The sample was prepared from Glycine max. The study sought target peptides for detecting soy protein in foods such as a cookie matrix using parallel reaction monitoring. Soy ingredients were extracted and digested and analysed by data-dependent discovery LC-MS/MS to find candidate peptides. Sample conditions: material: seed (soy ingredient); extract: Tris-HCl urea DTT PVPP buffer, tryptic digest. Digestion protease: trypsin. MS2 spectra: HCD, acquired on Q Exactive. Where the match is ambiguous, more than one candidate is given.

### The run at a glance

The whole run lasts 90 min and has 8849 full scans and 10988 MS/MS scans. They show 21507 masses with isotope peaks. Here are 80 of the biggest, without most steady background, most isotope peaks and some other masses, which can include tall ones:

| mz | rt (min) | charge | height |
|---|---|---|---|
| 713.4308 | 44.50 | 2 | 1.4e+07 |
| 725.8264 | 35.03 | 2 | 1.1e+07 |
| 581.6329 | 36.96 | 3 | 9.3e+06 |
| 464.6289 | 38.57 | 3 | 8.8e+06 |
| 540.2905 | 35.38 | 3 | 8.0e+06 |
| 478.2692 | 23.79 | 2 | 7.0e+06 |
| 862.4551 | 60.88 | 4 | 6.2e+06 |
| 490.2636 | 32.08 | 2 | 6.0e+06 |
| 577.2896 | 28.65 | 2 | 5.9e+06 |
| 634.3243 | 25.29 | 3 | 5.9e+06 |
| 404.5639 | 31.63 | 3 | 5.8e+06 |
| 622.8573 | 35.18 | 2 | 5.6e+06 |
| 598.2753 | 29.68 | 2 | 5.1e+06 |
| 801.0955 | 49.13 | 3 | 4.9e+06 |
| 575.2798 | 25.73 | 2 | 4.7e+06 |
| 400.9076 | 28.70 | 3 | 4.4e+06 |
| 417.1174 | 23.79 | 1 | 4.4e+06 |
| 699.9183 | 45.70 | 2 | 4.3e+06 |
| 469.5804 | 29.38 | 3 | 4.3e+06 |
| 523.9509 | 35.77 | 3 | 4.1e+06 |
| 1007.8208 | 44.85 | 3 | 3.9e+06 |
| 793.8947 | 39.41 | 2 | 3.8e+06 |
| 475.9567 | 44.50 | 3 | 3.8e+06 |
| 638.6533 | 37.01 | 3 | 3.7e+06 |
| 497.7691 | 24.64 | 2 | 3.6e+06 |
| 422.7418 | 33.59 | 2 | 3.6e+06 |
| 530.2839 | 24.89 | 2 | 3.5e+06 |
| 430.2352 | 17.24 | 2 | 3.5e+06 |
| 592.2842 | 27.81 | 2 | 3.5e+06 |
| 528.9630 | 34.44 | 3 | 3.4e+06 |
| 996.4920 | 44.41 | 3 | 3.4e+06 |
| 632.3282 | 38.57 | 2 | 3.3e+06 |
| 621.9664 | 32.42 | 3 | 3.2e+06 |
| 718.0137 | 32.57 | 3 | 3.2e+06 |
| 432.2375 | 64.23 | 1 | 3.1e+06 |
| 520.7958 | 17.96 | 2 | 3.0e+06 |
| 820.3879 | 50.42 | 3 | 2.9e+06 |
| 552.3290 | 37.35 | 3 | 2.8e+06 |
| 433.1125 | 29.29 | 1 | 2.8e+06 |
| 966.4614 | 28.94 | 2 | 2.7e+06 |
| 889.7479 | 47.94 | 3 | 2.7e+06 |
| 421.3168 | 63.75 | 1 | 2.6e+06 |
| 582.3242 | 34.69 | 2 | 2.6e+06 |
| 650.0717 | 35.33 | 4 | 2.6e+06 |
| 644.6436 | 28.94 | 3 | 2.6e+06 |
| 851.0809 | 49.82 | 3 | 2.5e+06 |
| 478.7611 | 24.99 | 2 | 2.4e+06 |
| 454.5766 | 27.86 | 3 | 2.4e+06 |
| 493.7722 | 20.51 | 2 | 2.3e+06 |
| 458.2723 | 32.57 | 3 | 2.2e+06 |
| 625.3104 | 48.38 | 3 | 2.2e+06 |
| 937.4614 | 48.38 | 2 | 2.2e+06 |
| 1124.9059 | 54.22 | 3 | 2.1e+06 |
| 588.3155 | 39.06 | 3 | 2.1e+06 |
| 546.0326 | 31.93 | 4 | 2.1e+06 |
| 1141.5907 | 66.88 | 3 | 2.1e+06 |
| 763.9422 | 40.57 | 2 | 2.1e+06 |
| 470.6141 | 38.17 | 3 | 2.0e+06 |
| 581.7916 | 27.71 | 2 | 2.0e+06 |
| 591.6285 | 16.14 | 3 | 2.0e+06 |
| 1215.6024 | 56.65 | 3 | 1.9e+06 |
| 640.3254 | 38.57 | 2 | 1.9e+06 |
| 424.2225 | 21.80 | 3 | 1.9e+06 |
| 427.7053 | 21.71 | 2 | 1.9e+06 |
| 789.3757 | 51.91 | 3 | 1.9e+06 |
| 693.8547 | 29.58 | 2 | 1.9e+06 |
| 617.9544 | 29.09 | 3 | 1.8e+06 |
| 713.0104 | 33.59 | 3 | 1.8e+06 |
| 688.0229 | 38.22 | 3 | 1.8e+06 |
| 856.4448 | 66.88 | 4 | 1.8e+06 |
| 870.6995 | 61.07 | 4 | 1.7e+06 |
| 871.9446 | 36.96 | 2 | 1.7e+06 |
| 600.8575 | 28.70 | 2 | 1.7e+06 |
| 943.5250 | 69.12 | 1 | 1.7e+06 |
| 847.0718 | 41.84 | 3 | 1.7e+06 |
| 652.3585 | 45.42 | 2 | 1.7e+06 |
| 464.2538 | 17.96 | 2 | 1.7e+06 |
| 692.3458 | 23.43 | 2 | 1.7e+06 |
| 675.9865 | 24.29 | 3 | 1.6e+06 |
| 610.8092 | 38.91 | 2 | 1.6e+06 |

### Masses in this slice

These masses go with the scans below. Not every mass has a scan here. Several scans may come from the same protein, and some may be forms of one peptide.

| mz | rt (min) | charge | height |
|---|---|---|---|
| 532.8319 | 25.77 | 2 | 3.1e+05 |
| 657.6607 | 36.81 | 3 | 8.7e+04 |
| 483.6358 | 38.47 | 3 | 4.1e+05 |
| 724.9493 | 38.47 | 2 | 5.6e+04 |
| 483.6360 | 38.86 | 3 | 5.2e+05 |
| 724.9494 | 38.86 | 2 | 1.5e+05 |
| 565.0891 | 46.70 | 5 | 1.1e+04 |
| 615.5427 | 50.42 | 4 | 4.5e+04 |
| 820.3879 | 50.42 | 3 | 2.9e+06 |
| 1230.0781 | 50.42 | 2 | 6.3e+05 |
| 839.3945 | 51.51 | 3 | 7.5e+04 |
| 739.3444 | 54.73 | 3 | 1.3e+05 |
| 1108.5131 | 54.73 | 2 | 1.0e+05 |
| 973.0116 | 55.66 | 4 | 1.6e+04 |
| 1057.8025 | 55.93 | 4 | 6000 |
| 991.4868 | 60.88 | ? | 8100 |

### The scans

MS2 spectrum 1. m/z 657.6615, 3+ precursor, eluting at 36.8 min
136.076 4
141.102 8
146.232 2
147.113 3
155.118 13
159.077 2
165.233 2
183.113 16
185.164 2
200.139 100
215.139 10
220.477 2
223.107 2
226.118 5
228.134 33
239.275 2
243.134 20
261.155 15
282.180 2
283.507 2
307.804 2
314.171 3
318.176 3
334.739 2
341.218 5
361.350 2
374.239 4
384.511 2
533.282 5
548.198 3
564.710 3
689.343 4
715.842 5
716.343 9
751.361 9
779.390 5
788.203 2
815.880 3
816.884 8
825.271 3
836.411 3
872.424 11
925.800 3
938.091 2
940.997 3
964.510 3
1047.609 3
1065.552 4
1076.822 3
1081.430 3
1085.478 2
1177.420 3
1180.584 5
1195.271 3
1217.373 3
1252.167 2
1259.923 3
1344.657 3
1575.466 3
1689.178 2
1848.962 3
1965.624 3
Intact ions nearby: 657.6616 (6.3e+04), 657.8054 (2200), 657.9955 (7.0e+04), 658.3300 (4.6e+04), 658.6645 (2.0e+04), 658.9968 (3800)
Leading candidate: NILEASYDTKFE[Carbamidomethyl]EINK
ID confidence: 30%
Other contenders: NILEASYDTKFEE[Carbamidomethyl]INK 30%; NILEASYDTK[Carbamidomethyl]FEEINK 10%
From: Beta-conglycinin alpha subunit 1 (CG-3, P0DO16) (or a close relative), if the peptide is right
Peak labels, assuming the first: 136.076 immonium Y | 147.113 y1+ | 159.077 internal-AS | 200.139 a2+ | 215.139 internal-LE-CO | 228.134 b2+ | 243.134 internal-LE | 261.155 y2+ | 314.171 internal-LEA | 341.218 b3+ | 374.239 y3+ | 533.282 y8++ | 689.343 y5+ | 715.842 y11++ | 751.361 y12++ | 815.880 y13++ | 836.411 y6+ | 872.424 y14++ | 964.510 y7+ | 1065.552 y8+ | 1180.584 y9+

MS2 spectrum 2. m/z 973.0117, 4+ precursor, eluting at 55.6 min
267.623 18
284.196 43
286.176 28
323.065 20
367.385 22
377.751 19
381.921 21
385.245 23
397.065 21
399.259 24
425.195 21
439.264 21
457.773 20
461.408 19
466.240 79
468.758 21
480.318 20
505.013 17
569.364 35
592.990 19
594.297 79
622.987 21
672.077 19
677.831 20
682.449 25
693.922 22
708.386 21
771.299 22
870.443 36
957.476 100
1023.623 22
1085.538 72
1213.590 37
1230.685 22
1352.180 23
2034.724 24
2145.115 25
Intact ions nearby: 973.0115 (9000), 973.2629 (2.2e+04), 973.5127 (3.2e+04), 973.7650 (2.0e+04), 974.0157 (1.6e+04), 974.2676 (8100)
Leading candidate: [Carbamidomethyl]-LITLAIPVNKPGRFESFFLSSTEAQQSYLQGFSR
ID confidence: 40%
From: Beta-conglycinin alpha subunit 1 (CG-3, P0DO16), if the peptide is right
Peak labels: 284.196 b2+ | 286.176 internal-TLA | 385.245 b3+ | 399.259 internal-ITLA | 439.264 internal-PVNK | 466.240 y4+ | 480.318 b4-H2O+ | 569.364 b5+ | 594.297 y5+ | 682.449 b6+ | 870.443 y7+ | 957.476 y8+ | 1085.538 y9+ | 1213.590 y10+

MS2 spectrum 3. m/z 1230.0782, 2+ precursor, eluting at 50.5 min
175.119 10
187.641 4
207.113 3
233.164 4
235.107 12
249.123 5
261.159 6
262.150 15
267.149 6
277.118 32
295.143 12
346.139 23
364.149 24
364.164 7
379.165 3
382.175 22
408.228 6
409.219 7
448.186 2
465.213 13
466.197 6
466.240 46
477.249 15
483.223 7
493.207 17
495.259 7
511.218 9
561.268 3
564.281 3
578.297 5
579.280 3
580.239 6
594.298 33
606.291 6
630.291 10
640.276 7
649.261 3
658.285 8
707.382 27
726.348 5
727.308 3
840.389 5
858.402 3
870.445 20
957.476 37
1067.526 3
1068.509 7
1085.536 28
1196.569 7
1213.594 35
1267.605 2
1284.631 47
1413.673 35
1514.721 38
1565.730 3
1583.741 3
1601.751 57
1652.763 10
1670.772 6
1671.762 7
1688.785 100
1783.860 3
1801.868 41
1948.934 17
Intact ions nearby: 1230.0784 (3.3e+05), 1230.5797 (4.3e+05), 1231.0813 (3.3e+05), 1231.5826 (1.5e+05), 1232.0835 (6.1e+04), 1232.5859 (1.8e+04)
Leading candidate: FESFFLSSTEAQQSYLQGFSR
ID confidence: 99%
From: Beta-conglycinin alpha subunit 1 (CG-3, P0DO16)
Peak labels: 175.119 y1+ | 207.113 internal-SF-CO | 233.164 internal-FL-CO | 235.107 internal-SF | 249.123 a2+ | 261.159 internal-FL | 262.150 y2+ | 267.149 internal-FF-CO | 277.118 b2+ | 295.143 internal-FF | 346.139 b3-H2O+ | 364.149 b3+ | 364.164 internal-SFF-H2O | 382.175 internal-SFF | 408.228 internal-FFL | 409.219 y3+ | 466.240 y4+ | 483.223 a4+ | 493.207 b4-H2O+ | 495.259 internal-SFFL | 511.218 b4+ | 594.298 y5+ | 630.291 a5+ | 640.276 b5-H2O+ | 658.285 b5+ | 707.382 y6+ | 840.389 b7-H2O+ | 858.402 b7+ | 870.445 y7+ | 957.476 y8+ | 1067.526 y9-H2O+ | 1068.509 y9-NH3+ | 1085.536 y9+ | 1196.569 y10-NH3+ | 1213.594 y10+ | 1267.605 y11-NH3+ | 1284.631 y11+ | 1413.673 y12+ | 1514.721 y13+ | 1583.741 y14-H2O+ | 1601.751 y14+ | 1670.772 y15-H2O+ | 1671.762 y15-NH3+ | 1688.785 y15+ | 1783.860 y16-H2O+ | 1801.868 y16+ | 1948.934 y17+

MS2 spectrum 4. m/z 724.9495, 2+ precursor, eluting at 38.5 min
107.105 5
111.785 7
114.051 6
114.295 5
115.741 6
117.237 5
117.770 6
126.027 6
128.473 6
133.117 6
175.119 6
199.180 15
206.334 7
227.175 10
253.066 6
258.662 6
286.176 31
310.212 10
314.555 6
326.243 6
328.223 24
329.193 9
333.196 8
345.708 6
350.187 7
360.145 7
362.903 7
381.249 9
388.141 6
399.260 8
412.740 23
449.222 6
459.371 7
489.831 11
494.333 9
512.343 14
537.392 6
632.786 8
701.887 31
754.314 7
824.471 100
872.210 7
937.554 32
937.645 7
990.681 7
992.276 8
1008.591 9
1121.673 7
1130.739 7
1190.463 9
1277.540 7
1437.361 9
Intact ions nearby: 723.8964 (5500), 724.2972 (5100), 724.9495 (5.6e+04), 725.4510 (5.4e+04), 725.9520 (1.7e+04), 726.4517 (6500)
Leading candidate: LITLAIPVNK[Carbamidomethyl]PGR
ID confidence: 70%
From: Beta-conglycinin alpha subunit 1 (CG-3, P0DO16), if the peptide is right
Peak labels: 175.119 y1+ | 199.180 a2+ | 227.175 b2+ | 286.176 internal-TLA | 310.212 b3-H2O+ | 328.223 b3+ | 329.193 y3+ | 381.249 internal-AIPV | 399.260 internal-ITLA | 412.740 y7++ | 494.333 b5-H2O+ | 512.343 b5+ | 824.471 y7+ | 937.554 y8+ | 1008.591 y9+ | 1121.673 y10+

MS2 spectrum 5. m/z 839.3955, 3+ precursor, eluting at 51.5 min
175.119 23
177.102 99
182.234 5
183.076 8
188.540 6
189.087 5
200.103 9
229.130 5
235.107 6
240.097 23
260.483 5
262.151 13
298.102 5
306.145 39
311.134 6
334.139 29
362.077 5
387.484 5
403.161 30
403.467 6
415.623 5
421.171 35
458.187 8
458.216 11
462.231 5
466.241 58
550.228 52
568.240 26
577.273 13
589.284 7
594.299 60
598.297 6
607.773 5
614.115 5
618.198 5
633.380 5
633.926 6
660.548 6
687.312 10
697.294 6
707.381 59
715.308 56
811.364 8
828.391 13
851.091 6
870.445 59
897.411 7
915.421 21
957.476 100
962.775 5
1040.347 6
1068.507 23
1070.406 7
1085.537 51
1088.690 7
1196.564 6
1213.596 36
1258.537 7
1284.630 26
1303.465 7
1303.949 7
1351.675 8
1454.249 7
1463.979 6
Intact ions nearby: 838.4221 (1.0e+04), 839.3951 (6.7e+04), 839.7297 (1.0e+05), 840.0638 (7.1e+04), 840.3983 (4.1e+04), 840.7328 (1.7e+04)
Relative to scan 3, this peptide measures about 57.02 Da heavier. The peaks in common include that scan's y4+, y5+, y6+, y7+, y8+, y9+, y10+ and y11+. Moved by the same mass: that scan's b2+ to 334.139, b3+ to 421.171, b4+ to 568.240, b5+ to 715.308, b7+ to 915.421.
Leading candidate: [Carbamidomethyl]-FESFFLSSTEAQQSYLQGFSR
ID confidence: 65%
Other contenders: FE[Carbamidomethyl]SFFLSSTEAQQSYLQGFSR 5%
From: Beta-conglycinin alpha subunit 1 (CG-3, P0DO16), if the peptide is right
Peak labels, assuming the first: 175.119 y1+ | 177.102 a1+ | 189.087 internal-ST | 200.103 internal-AQ | 235.107 internal-SF | 262.151 y2+ | 306.145 a2+ | 334.139 b2+ | 403.161 b3-H2O+ | 421.171 b3+ | 462.231 internal-YLQG | 466.241 y4+ | 550.228 b4-H2O+ | 568.240 b4+ | 577.273 y5-NH3+ | 594.299 y5+ | 598.297 y10-H2O++ | 687.312 a5+ | 697.294 b5-H2O+ | 707.381 y6+ | 715.308 b5+ | 828.391 b6+ | 870.445 y7+ | 897.411 b7-H2O+ | 915.421 b7+ | 957.476 y8+ | 1068.507 y9-NH3+ | 1085.537 y9+ | 1196.564 y10-NH3+ | 1213.596 y10+ | 1284.630 y11+

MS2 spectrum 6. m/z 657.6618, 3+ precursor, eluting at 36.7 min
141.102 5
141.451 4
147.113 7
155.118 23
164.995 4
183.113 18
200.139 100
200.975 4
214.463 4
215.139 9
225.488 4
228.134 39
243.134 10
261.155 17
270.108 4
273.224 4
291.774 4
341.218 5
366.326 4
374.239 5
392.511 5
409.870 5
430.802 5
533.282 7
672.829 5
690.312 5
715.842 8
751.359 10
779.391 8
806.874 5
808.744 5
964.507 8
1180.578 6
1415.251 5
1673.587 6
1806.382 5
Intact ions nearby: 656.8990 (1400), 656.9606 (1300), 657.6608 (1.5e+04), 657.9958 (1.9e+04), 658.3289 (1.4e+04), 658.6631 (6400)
Leading candidate: NILEASYDTK[Carbamidomethyl]FEEINK
ID confidence: 75%
From: Beta-conglycinin alpha subunit 1 (CG-3, P0DO16) (or a close relative), if the peptide is right
Peak labels: 147.113 y1+ | 200.139 a2+ | 215.139 internal-LE-CO | 228.134 b2+ | 243.134 internal-LE | 261.155 y2+ | 341.218 b3+ | 374.239 y3+ | 533.282 y8++ | 715.842 y11++ | 751.359 y12++ | 779.391 y6+ | 806.874 y13-H2O++ | 964.507 y7+ | 1180.578 y9+

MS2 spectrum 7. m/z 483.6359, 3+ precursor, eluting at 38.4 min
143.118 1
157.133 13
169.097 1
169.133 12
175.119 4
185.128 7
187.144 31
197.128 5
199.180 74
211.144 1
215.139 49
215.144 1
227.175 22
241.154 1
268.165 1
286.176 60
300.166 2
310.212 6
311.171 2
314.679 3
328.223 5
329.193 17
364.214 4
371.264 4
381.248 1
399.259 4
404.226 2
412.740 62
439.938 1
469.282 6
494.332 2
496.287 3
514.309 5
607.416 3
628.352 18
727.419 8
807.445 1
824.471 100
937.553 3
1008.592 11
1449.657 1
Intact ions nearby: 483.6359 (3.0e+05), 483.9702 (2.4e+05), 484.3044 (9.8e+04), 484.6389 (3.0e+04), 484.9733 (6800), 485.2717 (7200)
Leading candidate: LITLAIPVNK[Carbamidomethyl]PGR
ID confidence: 90%
From: Beta-conglycinin alpha subunit 1 (CG-3, P0DO16)
Peak labels: 157.133 internal-LA-CO | 169.133 internal-PV-CO | 175.119 y1+ | 185.128 internal-LA | 187.144 internal-IT-CO | 197.128 internal-PV | 199.180 a2+ | 211.144 internal-IP | 215.139 internal-IT | 227.175 b2+ | 268.165 internal-TLA-H2O | 286.176 internal-TLA | 300.166 internal-NK[Carbamidomethyl] | 310.212 b3-H2O+ | 311.171 internal-PVN | 314.679 y5++ | 328.223 b3+ | 329.193 y3+ | 364.214 y6++ | 381.248 internal-AIPV | 399.259 internal-ITLA | 404.226 y7-NH3++ | 412.740 y7++ | 469.282 y8++ | 494.332 b5-H2O+ | 496.287 y9-NH3++ | 514.309 y4+ | 607.416 b6-H2O+ | 628.352 y5+ | 727.419 y6+ | 807.445 y7-NH3+ | 824.471 y7+ | 937.553 y8+ | 1008.592 y9+

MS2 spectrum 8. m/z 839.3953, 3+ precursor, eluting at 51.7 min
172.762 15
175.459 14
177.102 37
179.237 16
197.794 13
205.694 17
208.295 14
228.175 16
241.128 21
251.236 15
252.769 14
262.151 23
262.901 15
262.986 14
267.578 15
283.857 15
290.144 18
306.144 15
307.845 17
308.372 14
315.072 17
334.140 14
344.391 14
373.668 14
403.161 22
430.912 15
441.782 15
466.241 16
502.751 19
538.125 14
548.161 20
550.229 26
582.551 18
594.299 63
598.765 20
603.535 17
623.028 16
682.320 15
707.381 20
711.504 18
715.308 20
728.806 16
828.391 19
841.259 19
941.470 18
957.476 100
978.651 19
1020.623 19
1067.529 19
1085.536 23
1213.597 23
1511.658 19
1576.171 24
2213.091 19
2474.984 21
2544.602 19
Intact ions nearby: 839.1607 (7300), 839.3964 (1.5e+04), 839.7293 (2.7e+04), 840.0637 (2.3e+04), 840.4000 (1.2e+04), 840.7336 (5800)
Against scan 3, this peptide measures about 57.02 Da heavier. The peaks in common include that scan's y2+, y4+, y5+, y6+, y8+, y9+ and y10+. Shifted by that mass: that scan's b2+ to 334.140, b5+ to 715.308.
Leading candidate: [Carbamidomethyl]-FESFFLSSTEAQQSYLQGFSR
ID confidence: 70%
From: Beta-conglycinin alpha subunit 1 (CG-3, P0DO16), if the peptide is right
Peak labels: 177.102 a1+ | 262.151 y2+ | 306.144 a2+ | 334.140 b2+ | 403.161 b3-H2O+ | 466.241 y4+ | 550.229 b4-H2O+ | 594.299 y5+ | 707.381 y6+ | 715.308 b5+ | 828.391 b6+ | 957.476 y8+ | 1067.529 y9-H2O+ | 1085.536 y9+ | 1213.597 y10+

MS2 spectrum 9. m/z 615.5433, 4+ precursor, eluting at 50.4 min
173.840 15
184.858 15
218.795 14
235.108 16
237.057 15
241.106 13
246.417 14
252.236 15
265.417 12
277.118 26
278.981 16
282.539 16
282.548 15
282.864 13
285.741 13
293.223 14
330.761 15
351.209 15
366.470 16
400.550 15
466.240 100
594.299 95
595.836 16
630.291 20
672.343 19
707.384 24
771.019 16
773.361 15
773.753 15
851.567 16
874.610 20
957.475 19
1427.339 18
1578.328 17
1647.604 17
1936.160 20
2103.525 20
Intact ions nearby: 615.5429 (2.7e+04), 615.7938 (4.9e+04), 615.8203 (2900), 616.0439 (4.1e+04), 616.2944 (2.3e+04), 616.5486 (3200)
The same neutral mass as scan 3, at another charge and at about the same time. Shared peaks include scan 3's b2+, y4+, y5+, y6+ and y8+.
Leading candidate: FESFFLSSTEAQQSYLQGFSR
ID confidence: 90%
From: Beta-conglycinin alpha subunit 1 (CG-3, P0DO16)
Peak labels: 277.118 b2+ | 466.240 y4+ | 594.299 y5+ | 707.384 y6+ | 957.475 y8+

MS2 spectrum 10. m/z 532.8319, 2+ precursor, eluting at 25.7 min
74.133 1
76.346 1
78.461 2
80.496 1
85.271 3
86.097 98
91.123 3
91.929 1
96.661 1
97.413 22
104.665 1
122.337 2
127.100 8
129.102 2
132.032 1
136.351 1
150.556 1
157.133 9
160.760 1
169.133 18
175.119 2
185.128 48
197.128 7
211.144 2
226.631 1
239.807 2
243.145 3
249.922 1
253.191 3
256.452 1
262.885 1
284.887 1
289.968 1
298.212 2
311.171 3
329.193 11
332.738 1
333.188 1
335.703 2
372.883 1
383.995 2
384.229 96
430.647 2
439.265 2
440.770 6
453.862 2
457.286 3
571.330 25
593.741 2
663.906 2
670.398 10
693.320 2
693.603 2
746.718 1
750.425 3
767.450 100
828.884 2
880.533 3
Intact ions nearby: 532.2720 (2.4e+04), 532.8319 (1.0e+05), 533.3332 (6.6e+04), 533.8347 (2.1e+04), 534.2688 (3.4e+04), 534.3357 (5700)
Leading candidate: LAIPVNKPGR
ID confidence: 99%
From: Beta-conglycinin alpha subunit 1 (CG-3, P0DO16) (or a close relative)
Peak labels: 86.097 immonium L/I | 157.133 a2+ | 169.133 internal-PV-CO | 175.119 y1+ | 185.128 b2+ | 197.128 internal-PV | 211.144 internal-IP | 243.145 internal-NK | 298.212 b3+ | 311.171 internal-PVN | 329.193 y3+ | 335.703 y6++ | 384.229 y7++ | 439.265 internal-PVNK | 440.770 y8++ | 457.286 y4+ | 571.330 y5+ | 670.398 y6+ | 750.425 y7-NH3+ | 767.450 y7+ | 880.533 y8+

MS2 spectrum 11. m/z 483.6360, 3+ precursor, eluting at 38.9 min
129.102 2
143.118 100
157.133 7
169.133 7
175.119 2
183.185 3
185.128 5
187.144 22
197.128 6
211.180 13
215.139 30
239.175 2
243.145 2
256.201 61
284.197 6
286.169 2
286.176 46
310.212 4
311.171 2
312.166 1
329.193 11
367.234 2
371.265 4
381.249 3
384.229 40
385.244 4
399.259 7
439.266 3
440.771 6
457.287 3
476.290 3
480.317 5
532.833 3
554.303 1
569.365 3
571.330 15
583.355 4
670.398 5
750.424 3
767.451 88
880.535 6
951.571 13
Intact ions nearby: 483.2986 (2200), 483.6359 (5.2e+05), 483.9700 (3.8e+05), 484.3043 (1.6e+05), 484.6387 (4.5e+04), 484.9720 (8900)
Against scan 10, this peptide measures about 384.24 Da heavier. Shared peaks include scan 10's y3+, y4+, y5+, y6+, y7+, y7++, y8+ and y8++. Moved by the same mass: scan 10's b2+ to 569.365 (b5+ here).
Leading candidate: [Carbamidomethyl]-LITLAIPVNKPGR
ID confidence: 70%
From: Beta-conglycinin alpha subunit 1 (CG-3, P0DO16), if the peptide is right
Peak labels: 143.118 a1+ | 157.133 internal-LA-CO | 169.133 internal-PV-CO | 175.119 y1+ | 185.128 internal-LA | 187.144 internal-IT-CO | 197.128 internal-PV | 215.139 internal-IT | 243.145 internal-NK | 256.201 a2+ | 284.197 b2+ | 286.169 y5++ | 286.176 internal-TLA | 310.212 internal-IPV | 311.171 internal-PVN | 312.166 y3-NH3+ | 329.193 y3+ | 367.234 b3-H2O+ | 381.249 internal-AIPV | 384.229 y7++ | 385.244 b3+ | 399.259 internal-ITLA | 439.266 internal-PVNK | 440.771 y8++ | 457.287 y4+ | 476.290 y9++ | 480.317 b4-H2O+ | 532.833 y10++ | 554.303 y5-NH3+ | 569.365 b5+ | 571.330 y5+ | 583.355 y11++ | 670.398 y6+ | 750.424 y7-NH3+ | 767.451 y7+ | 880.535 y8+ | 951.571 y9+

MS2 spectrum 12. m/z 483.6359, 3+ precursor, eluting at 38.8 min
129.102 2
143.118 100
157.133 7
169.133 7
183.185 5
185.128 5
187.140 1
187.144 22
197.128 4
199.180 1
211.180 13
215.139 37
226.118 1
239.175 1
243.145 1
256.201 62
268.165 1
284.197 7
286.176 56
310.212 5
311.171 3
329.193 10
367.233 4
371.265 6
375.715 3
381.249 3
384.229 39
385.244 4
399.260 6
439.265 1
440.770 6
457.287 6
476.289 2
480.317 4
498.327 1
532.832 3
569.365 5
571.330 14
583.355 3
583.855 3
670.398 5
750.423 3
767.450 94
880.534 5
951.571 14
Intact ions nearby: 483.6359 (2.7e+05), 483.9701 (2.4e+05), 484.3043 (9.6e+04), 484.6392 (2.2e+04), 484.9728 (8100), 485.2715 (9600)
Relative to scan 10, this peptide measures about 384.24 Da heavier. The peaks in common include that scan's y3+, y4+, y5+, y6+, y7+, y7++, y8+ and y8++. Moved by the same mass: that scan's b2+ to 569.365 (b5+ here).
Leading candidate: [Carbamidomethyl]-LITLAIPVNKPGR
ID confidence: 70%
From: Beta-conglycinin alpha subunit 1 (CG-3, P0DO16), if the peptide is right
Peak labels: 143.118 a1+ | 157.133 internal-LA-CO | 169.133 internal-PV-CO | 185.128 internal-LA | 187.144 internal-IT-CO | 197.128 internal-PV | 215.139 internal-IT | 243.145 internal-NK | 256.201 a2+ | 268.165 internal-TLA-H2O | 284.197 b2+ | 286.176 internal-TLA | 310.212 internal-IPV | 311.171 internal-PVN | 329.193 y3+ | 367.233 b3-H2O+ | 375.715 y7-NH3++ | 381.249 internal-AIPV | 384.229 y7++ | 385.244 b3+ | 399.260 internal-ITLA | 439.265 internal-PVNK | 440.770 y8++ | 457.287 y4+ | 476.289 y9++ | 480.317 b4-H2O+ | 498.327 b4+ | 532.832 y10++ | 569.365 b5+ | 571.330 y5+ | 583.355 y11++ | 583.855 y11++ M+1 | 670.398 y6+ | 750.423 y7-NH3+ | 767.450 y7+ | 880.534 y8+ | 951.571 y9+

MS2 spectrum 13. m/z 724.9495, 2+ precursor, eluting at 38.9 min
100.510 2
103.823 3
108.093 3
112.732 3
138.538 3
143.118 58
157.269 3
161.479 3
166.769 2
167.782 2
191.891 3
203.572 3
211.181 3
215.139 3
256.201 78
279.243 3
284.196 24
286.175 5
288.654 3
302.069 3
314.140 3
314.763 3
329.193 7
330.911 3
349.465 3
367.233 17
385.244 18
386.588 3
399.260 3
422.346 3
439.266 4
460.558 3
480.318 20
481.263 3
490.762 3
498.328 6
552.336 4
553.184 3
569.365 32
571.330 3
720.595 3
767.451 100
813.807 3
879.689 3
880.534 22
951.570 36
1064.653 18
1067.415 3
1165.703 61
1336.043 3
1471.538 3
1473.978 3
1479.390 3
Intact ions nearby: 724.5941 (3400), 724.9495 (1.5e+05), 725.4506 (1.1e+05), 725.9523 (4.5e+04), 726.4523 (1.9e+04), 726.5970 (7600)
Against scan 10, the neutral mass is about 384.24 Da heavier. Recurring here: that scan's y3+, y5+, y7+ and y8+. Shifted by that mass: scan 10's b2+ to 569.365 (b5+ here).
Leading candidate: [Carbamidomethyl]-LITLAIPVNKPGR
ID confidence: 50%
From: Beta-conglycinin alpha subunit 1 (CG-3, P0DO16), if the peptide is right
Peak labels: 143.118 a1+ | 215.139 internal-IT | 256.201 a2+ | 284.196 b2+ | 286.175 internal-TLA | 329.193 y3+ | 367.233 b3-H2O+ | 385.244 b3+ | 399.260 internal-ITLA | 439.266 internal-PVNK | 480.318 b4-H2O+ | 498.328 b4+ | 569.365 b5+ | 571.330 y5+ | 767.451 y7+ | 880.534 y8+ | 951.570 y9+ | 1064.653 y10+ | 1165.703 y11+

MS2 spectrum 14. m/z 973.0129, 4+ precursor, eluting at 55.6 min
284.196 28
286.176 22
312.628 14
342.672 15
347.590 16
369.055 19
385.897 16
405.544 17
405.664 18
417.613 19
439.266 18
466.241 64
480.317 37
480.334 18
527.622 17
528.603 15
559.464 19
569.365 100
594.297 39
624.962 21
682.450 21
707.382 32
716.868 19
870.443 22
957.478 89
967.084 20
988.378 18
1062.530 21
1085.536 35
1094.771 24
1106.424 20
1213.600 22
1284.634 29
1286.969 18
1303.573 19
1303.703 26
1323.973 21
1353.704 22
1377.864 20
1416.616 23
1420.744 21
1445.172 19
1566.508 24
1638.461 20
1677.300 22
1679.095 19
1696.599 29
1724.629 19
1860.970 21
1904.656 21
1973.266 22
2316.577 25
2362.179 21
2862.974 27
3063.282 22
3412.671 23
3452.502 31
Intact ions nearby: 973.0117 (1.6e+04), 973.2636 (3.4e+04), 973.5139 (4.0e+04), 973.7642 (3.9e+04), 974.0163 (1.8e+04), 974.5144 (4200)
Leading candidate: [Carbamidomethyl]-LITLAIPVNKPGRFESFFLSSTEAQQSYLQGFSR
ID confidence: 40%
From: Beta-conglycinin alpha subunit 1 (CG-3, P0DO16), if the peptide is right
Peak labels: 284.196 b2+ | 286.176 internal-TLA | 439.266 internal-PVNK | 466.241 y4+ | 480.317 b4-H2O+ | 569.365 b5+ | 594.297 y5+ | 682.450 b6+ | 707.382 y6+ | 870.443 y7+ | 957.478 y8+ | 1085.536 y9+ | 1213.600 y10+ | 1284.634 y11+

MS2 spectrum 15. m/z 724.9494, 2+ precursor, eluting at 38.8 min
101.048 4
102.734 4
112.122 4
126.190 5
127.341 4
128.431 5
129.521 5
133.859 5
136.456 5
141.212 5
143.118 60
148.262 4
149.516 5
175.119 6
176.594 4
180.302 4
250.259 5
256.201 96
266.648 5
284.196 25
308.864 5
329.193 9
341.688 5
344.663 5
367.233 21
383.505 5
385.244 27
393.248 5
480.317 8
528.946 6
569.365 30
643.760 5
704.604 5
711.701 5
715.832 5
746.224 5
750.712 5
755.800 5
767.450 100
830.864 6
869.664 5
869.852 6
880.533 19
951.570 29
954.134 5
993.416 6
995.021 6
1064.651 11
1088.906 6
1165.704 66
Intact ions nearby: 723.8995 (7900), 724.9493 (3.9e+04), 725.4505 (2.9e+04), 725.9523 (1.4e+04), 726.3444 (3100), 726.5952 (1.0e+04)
Compared with scan 10, this peptide measures about 384.23 Da heavier. Recurring here: that scan's y1+, y3+, y7+ and y8+. Moved by the same mass: that scan's b2+ to 569.365 (b5+ here).
Leading candidate: [Carbamidomethyl]-LITLAIPVNKPGR
ID confidence: 60%
From: Beta-conglycinin alpha subunit 1 (CG-3, P0DO16), if the peptide is right
Peak labels: 143.118 a1+ | 175.119 y1+ | 256.201 a2+ | 284.196 b2+ | 329.193 y3+ | 367.233 b3-H2O+ | 385.244 b3+ | 480.317 b4-H2O+ | 569.365 b5+ | 767.450 y7+ | 880.533 y8+ | 951.570 y9+ | 1064.651 y10+ | 1165.704 y11+

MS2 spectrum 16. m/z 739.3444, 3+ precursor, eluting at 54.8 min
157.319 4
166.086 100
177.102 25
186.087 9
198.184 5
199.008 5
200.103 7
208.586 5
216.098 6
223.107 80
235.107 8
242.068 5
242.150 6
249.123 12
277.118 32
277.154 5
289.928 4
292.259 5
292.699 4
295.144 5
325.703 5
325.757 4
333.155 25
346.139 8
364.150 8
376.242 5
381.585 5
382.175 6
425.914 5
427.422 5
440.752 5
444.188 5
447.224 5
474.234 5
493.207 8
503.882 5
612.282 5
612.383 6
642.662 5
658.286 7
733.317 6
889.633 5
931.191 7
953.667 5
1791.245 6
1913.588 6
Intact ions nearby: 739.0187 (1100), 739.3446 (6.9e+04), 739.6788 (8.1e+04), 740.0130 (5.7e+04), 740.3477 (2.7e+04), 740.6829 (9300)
Relative to scan 3, the neutral mass is about 243.13 Da lighter. Recurring here: scan 3's b2+, b3+ and b5+. Moved by the same mass: that scan's y3+ to 166.086 (y1+ here), y4+ to 223.107 (y2+ here).
Leading candidate: FESFFLSSTEAQQSYLQGF
ID confidence: 90%
From: Beta-conglycinin alpha subunit 1 (CG-3, P0DO16)
Peak labels: 166.086 y1+ | 186.087 internal-QG | 200.103 internal-AQ | 216.098 internal-QS | 223.107 y2+ | 235.107 internal-SF | 242.150 internal-LQ | 249.123 a2+ | 277.118 b2+ | 277.154 internal-YL | 295.144 internal-FF | 333.155 y3-H2O+ | 346.139 b3-H2O+ | 364.150 b3+ | 382.175 internal-SFF | 447.224 y4-NH3+ | 493.207 b4-H2O+ | 658.286 b5+

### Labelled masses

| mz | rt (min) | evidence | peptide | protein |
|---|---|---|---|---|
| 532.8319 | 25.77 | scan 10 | LAIPVNKPGR | CG-3 (or a close relative) |
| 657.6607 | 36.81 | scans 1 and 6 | NILEASYDTK[Carbamidomethyl]FEEINK (uncertain) | CG-3 (or a close relative), if the peptide is right |
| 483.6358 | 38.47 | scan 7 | LITLAIPVNK[Carbamidomethyl]PGR | CG-3 |
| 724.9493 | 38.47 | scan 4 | LITLAIPVNK[Carbamidomethyl]PGR (uncertain) | CG-3, if the peptide is right |
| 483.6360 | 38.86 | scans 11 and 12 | [Carbamidomethyl]-LITLAIPVNKPGR (uncertain) | CG-3, if the peptide is right |
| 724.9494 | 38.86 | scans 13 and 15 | [Carbamidomethyl]-LITLAIPVNKPGR (uncertain) | CG-3, if the peptide is right |
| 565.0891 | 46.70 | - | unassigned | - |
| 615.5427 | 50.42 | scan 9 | FESFFLSSTEAQQSYLQGFSR | CG-3 |
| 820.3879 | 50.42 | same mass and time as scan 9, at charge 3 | FESFFLSSTEAQQSYLQGFSR | CG-3 |
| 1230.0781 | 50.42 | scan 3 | FESFFLSSTEAQQSYLQGFSR | CG-3 |
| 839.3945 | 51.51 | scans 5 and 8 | [Carbamidomethyl]-FESFFLSSTEAQQSYLQGFSR (uncertain) | CG-3, if the peptide is right |
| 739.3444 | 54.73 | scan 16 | FESFFLSSTEAQQSYLQGF | CG-3 |
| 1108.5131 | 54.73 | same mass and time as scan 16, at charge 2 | FESFFLSSTEAQQSYLQGF | CG-3 |
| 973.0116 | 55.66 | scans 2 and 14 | [Carbamidomethyl]-LITLAIPVNKPGRFESFFLSSTEAQQSYLQGFSR (only a guess) | CG-3, if the peptide is right |
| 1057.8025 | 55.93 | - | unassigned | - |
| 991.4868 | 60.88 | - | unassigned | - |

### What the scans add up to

- Scans 3, 7, 9, 10 and 16: 4 peptides of Beta-conglycinin alpha subunit 1 (CG-3, P0DO16). These scans cover residues 306-339 of its 605 residues. 1 of the peptides could also come from a close relative. Scans 1, 2, 4, 5, 6, 8, 11, 12, 13, 14 and 15 may belong here too.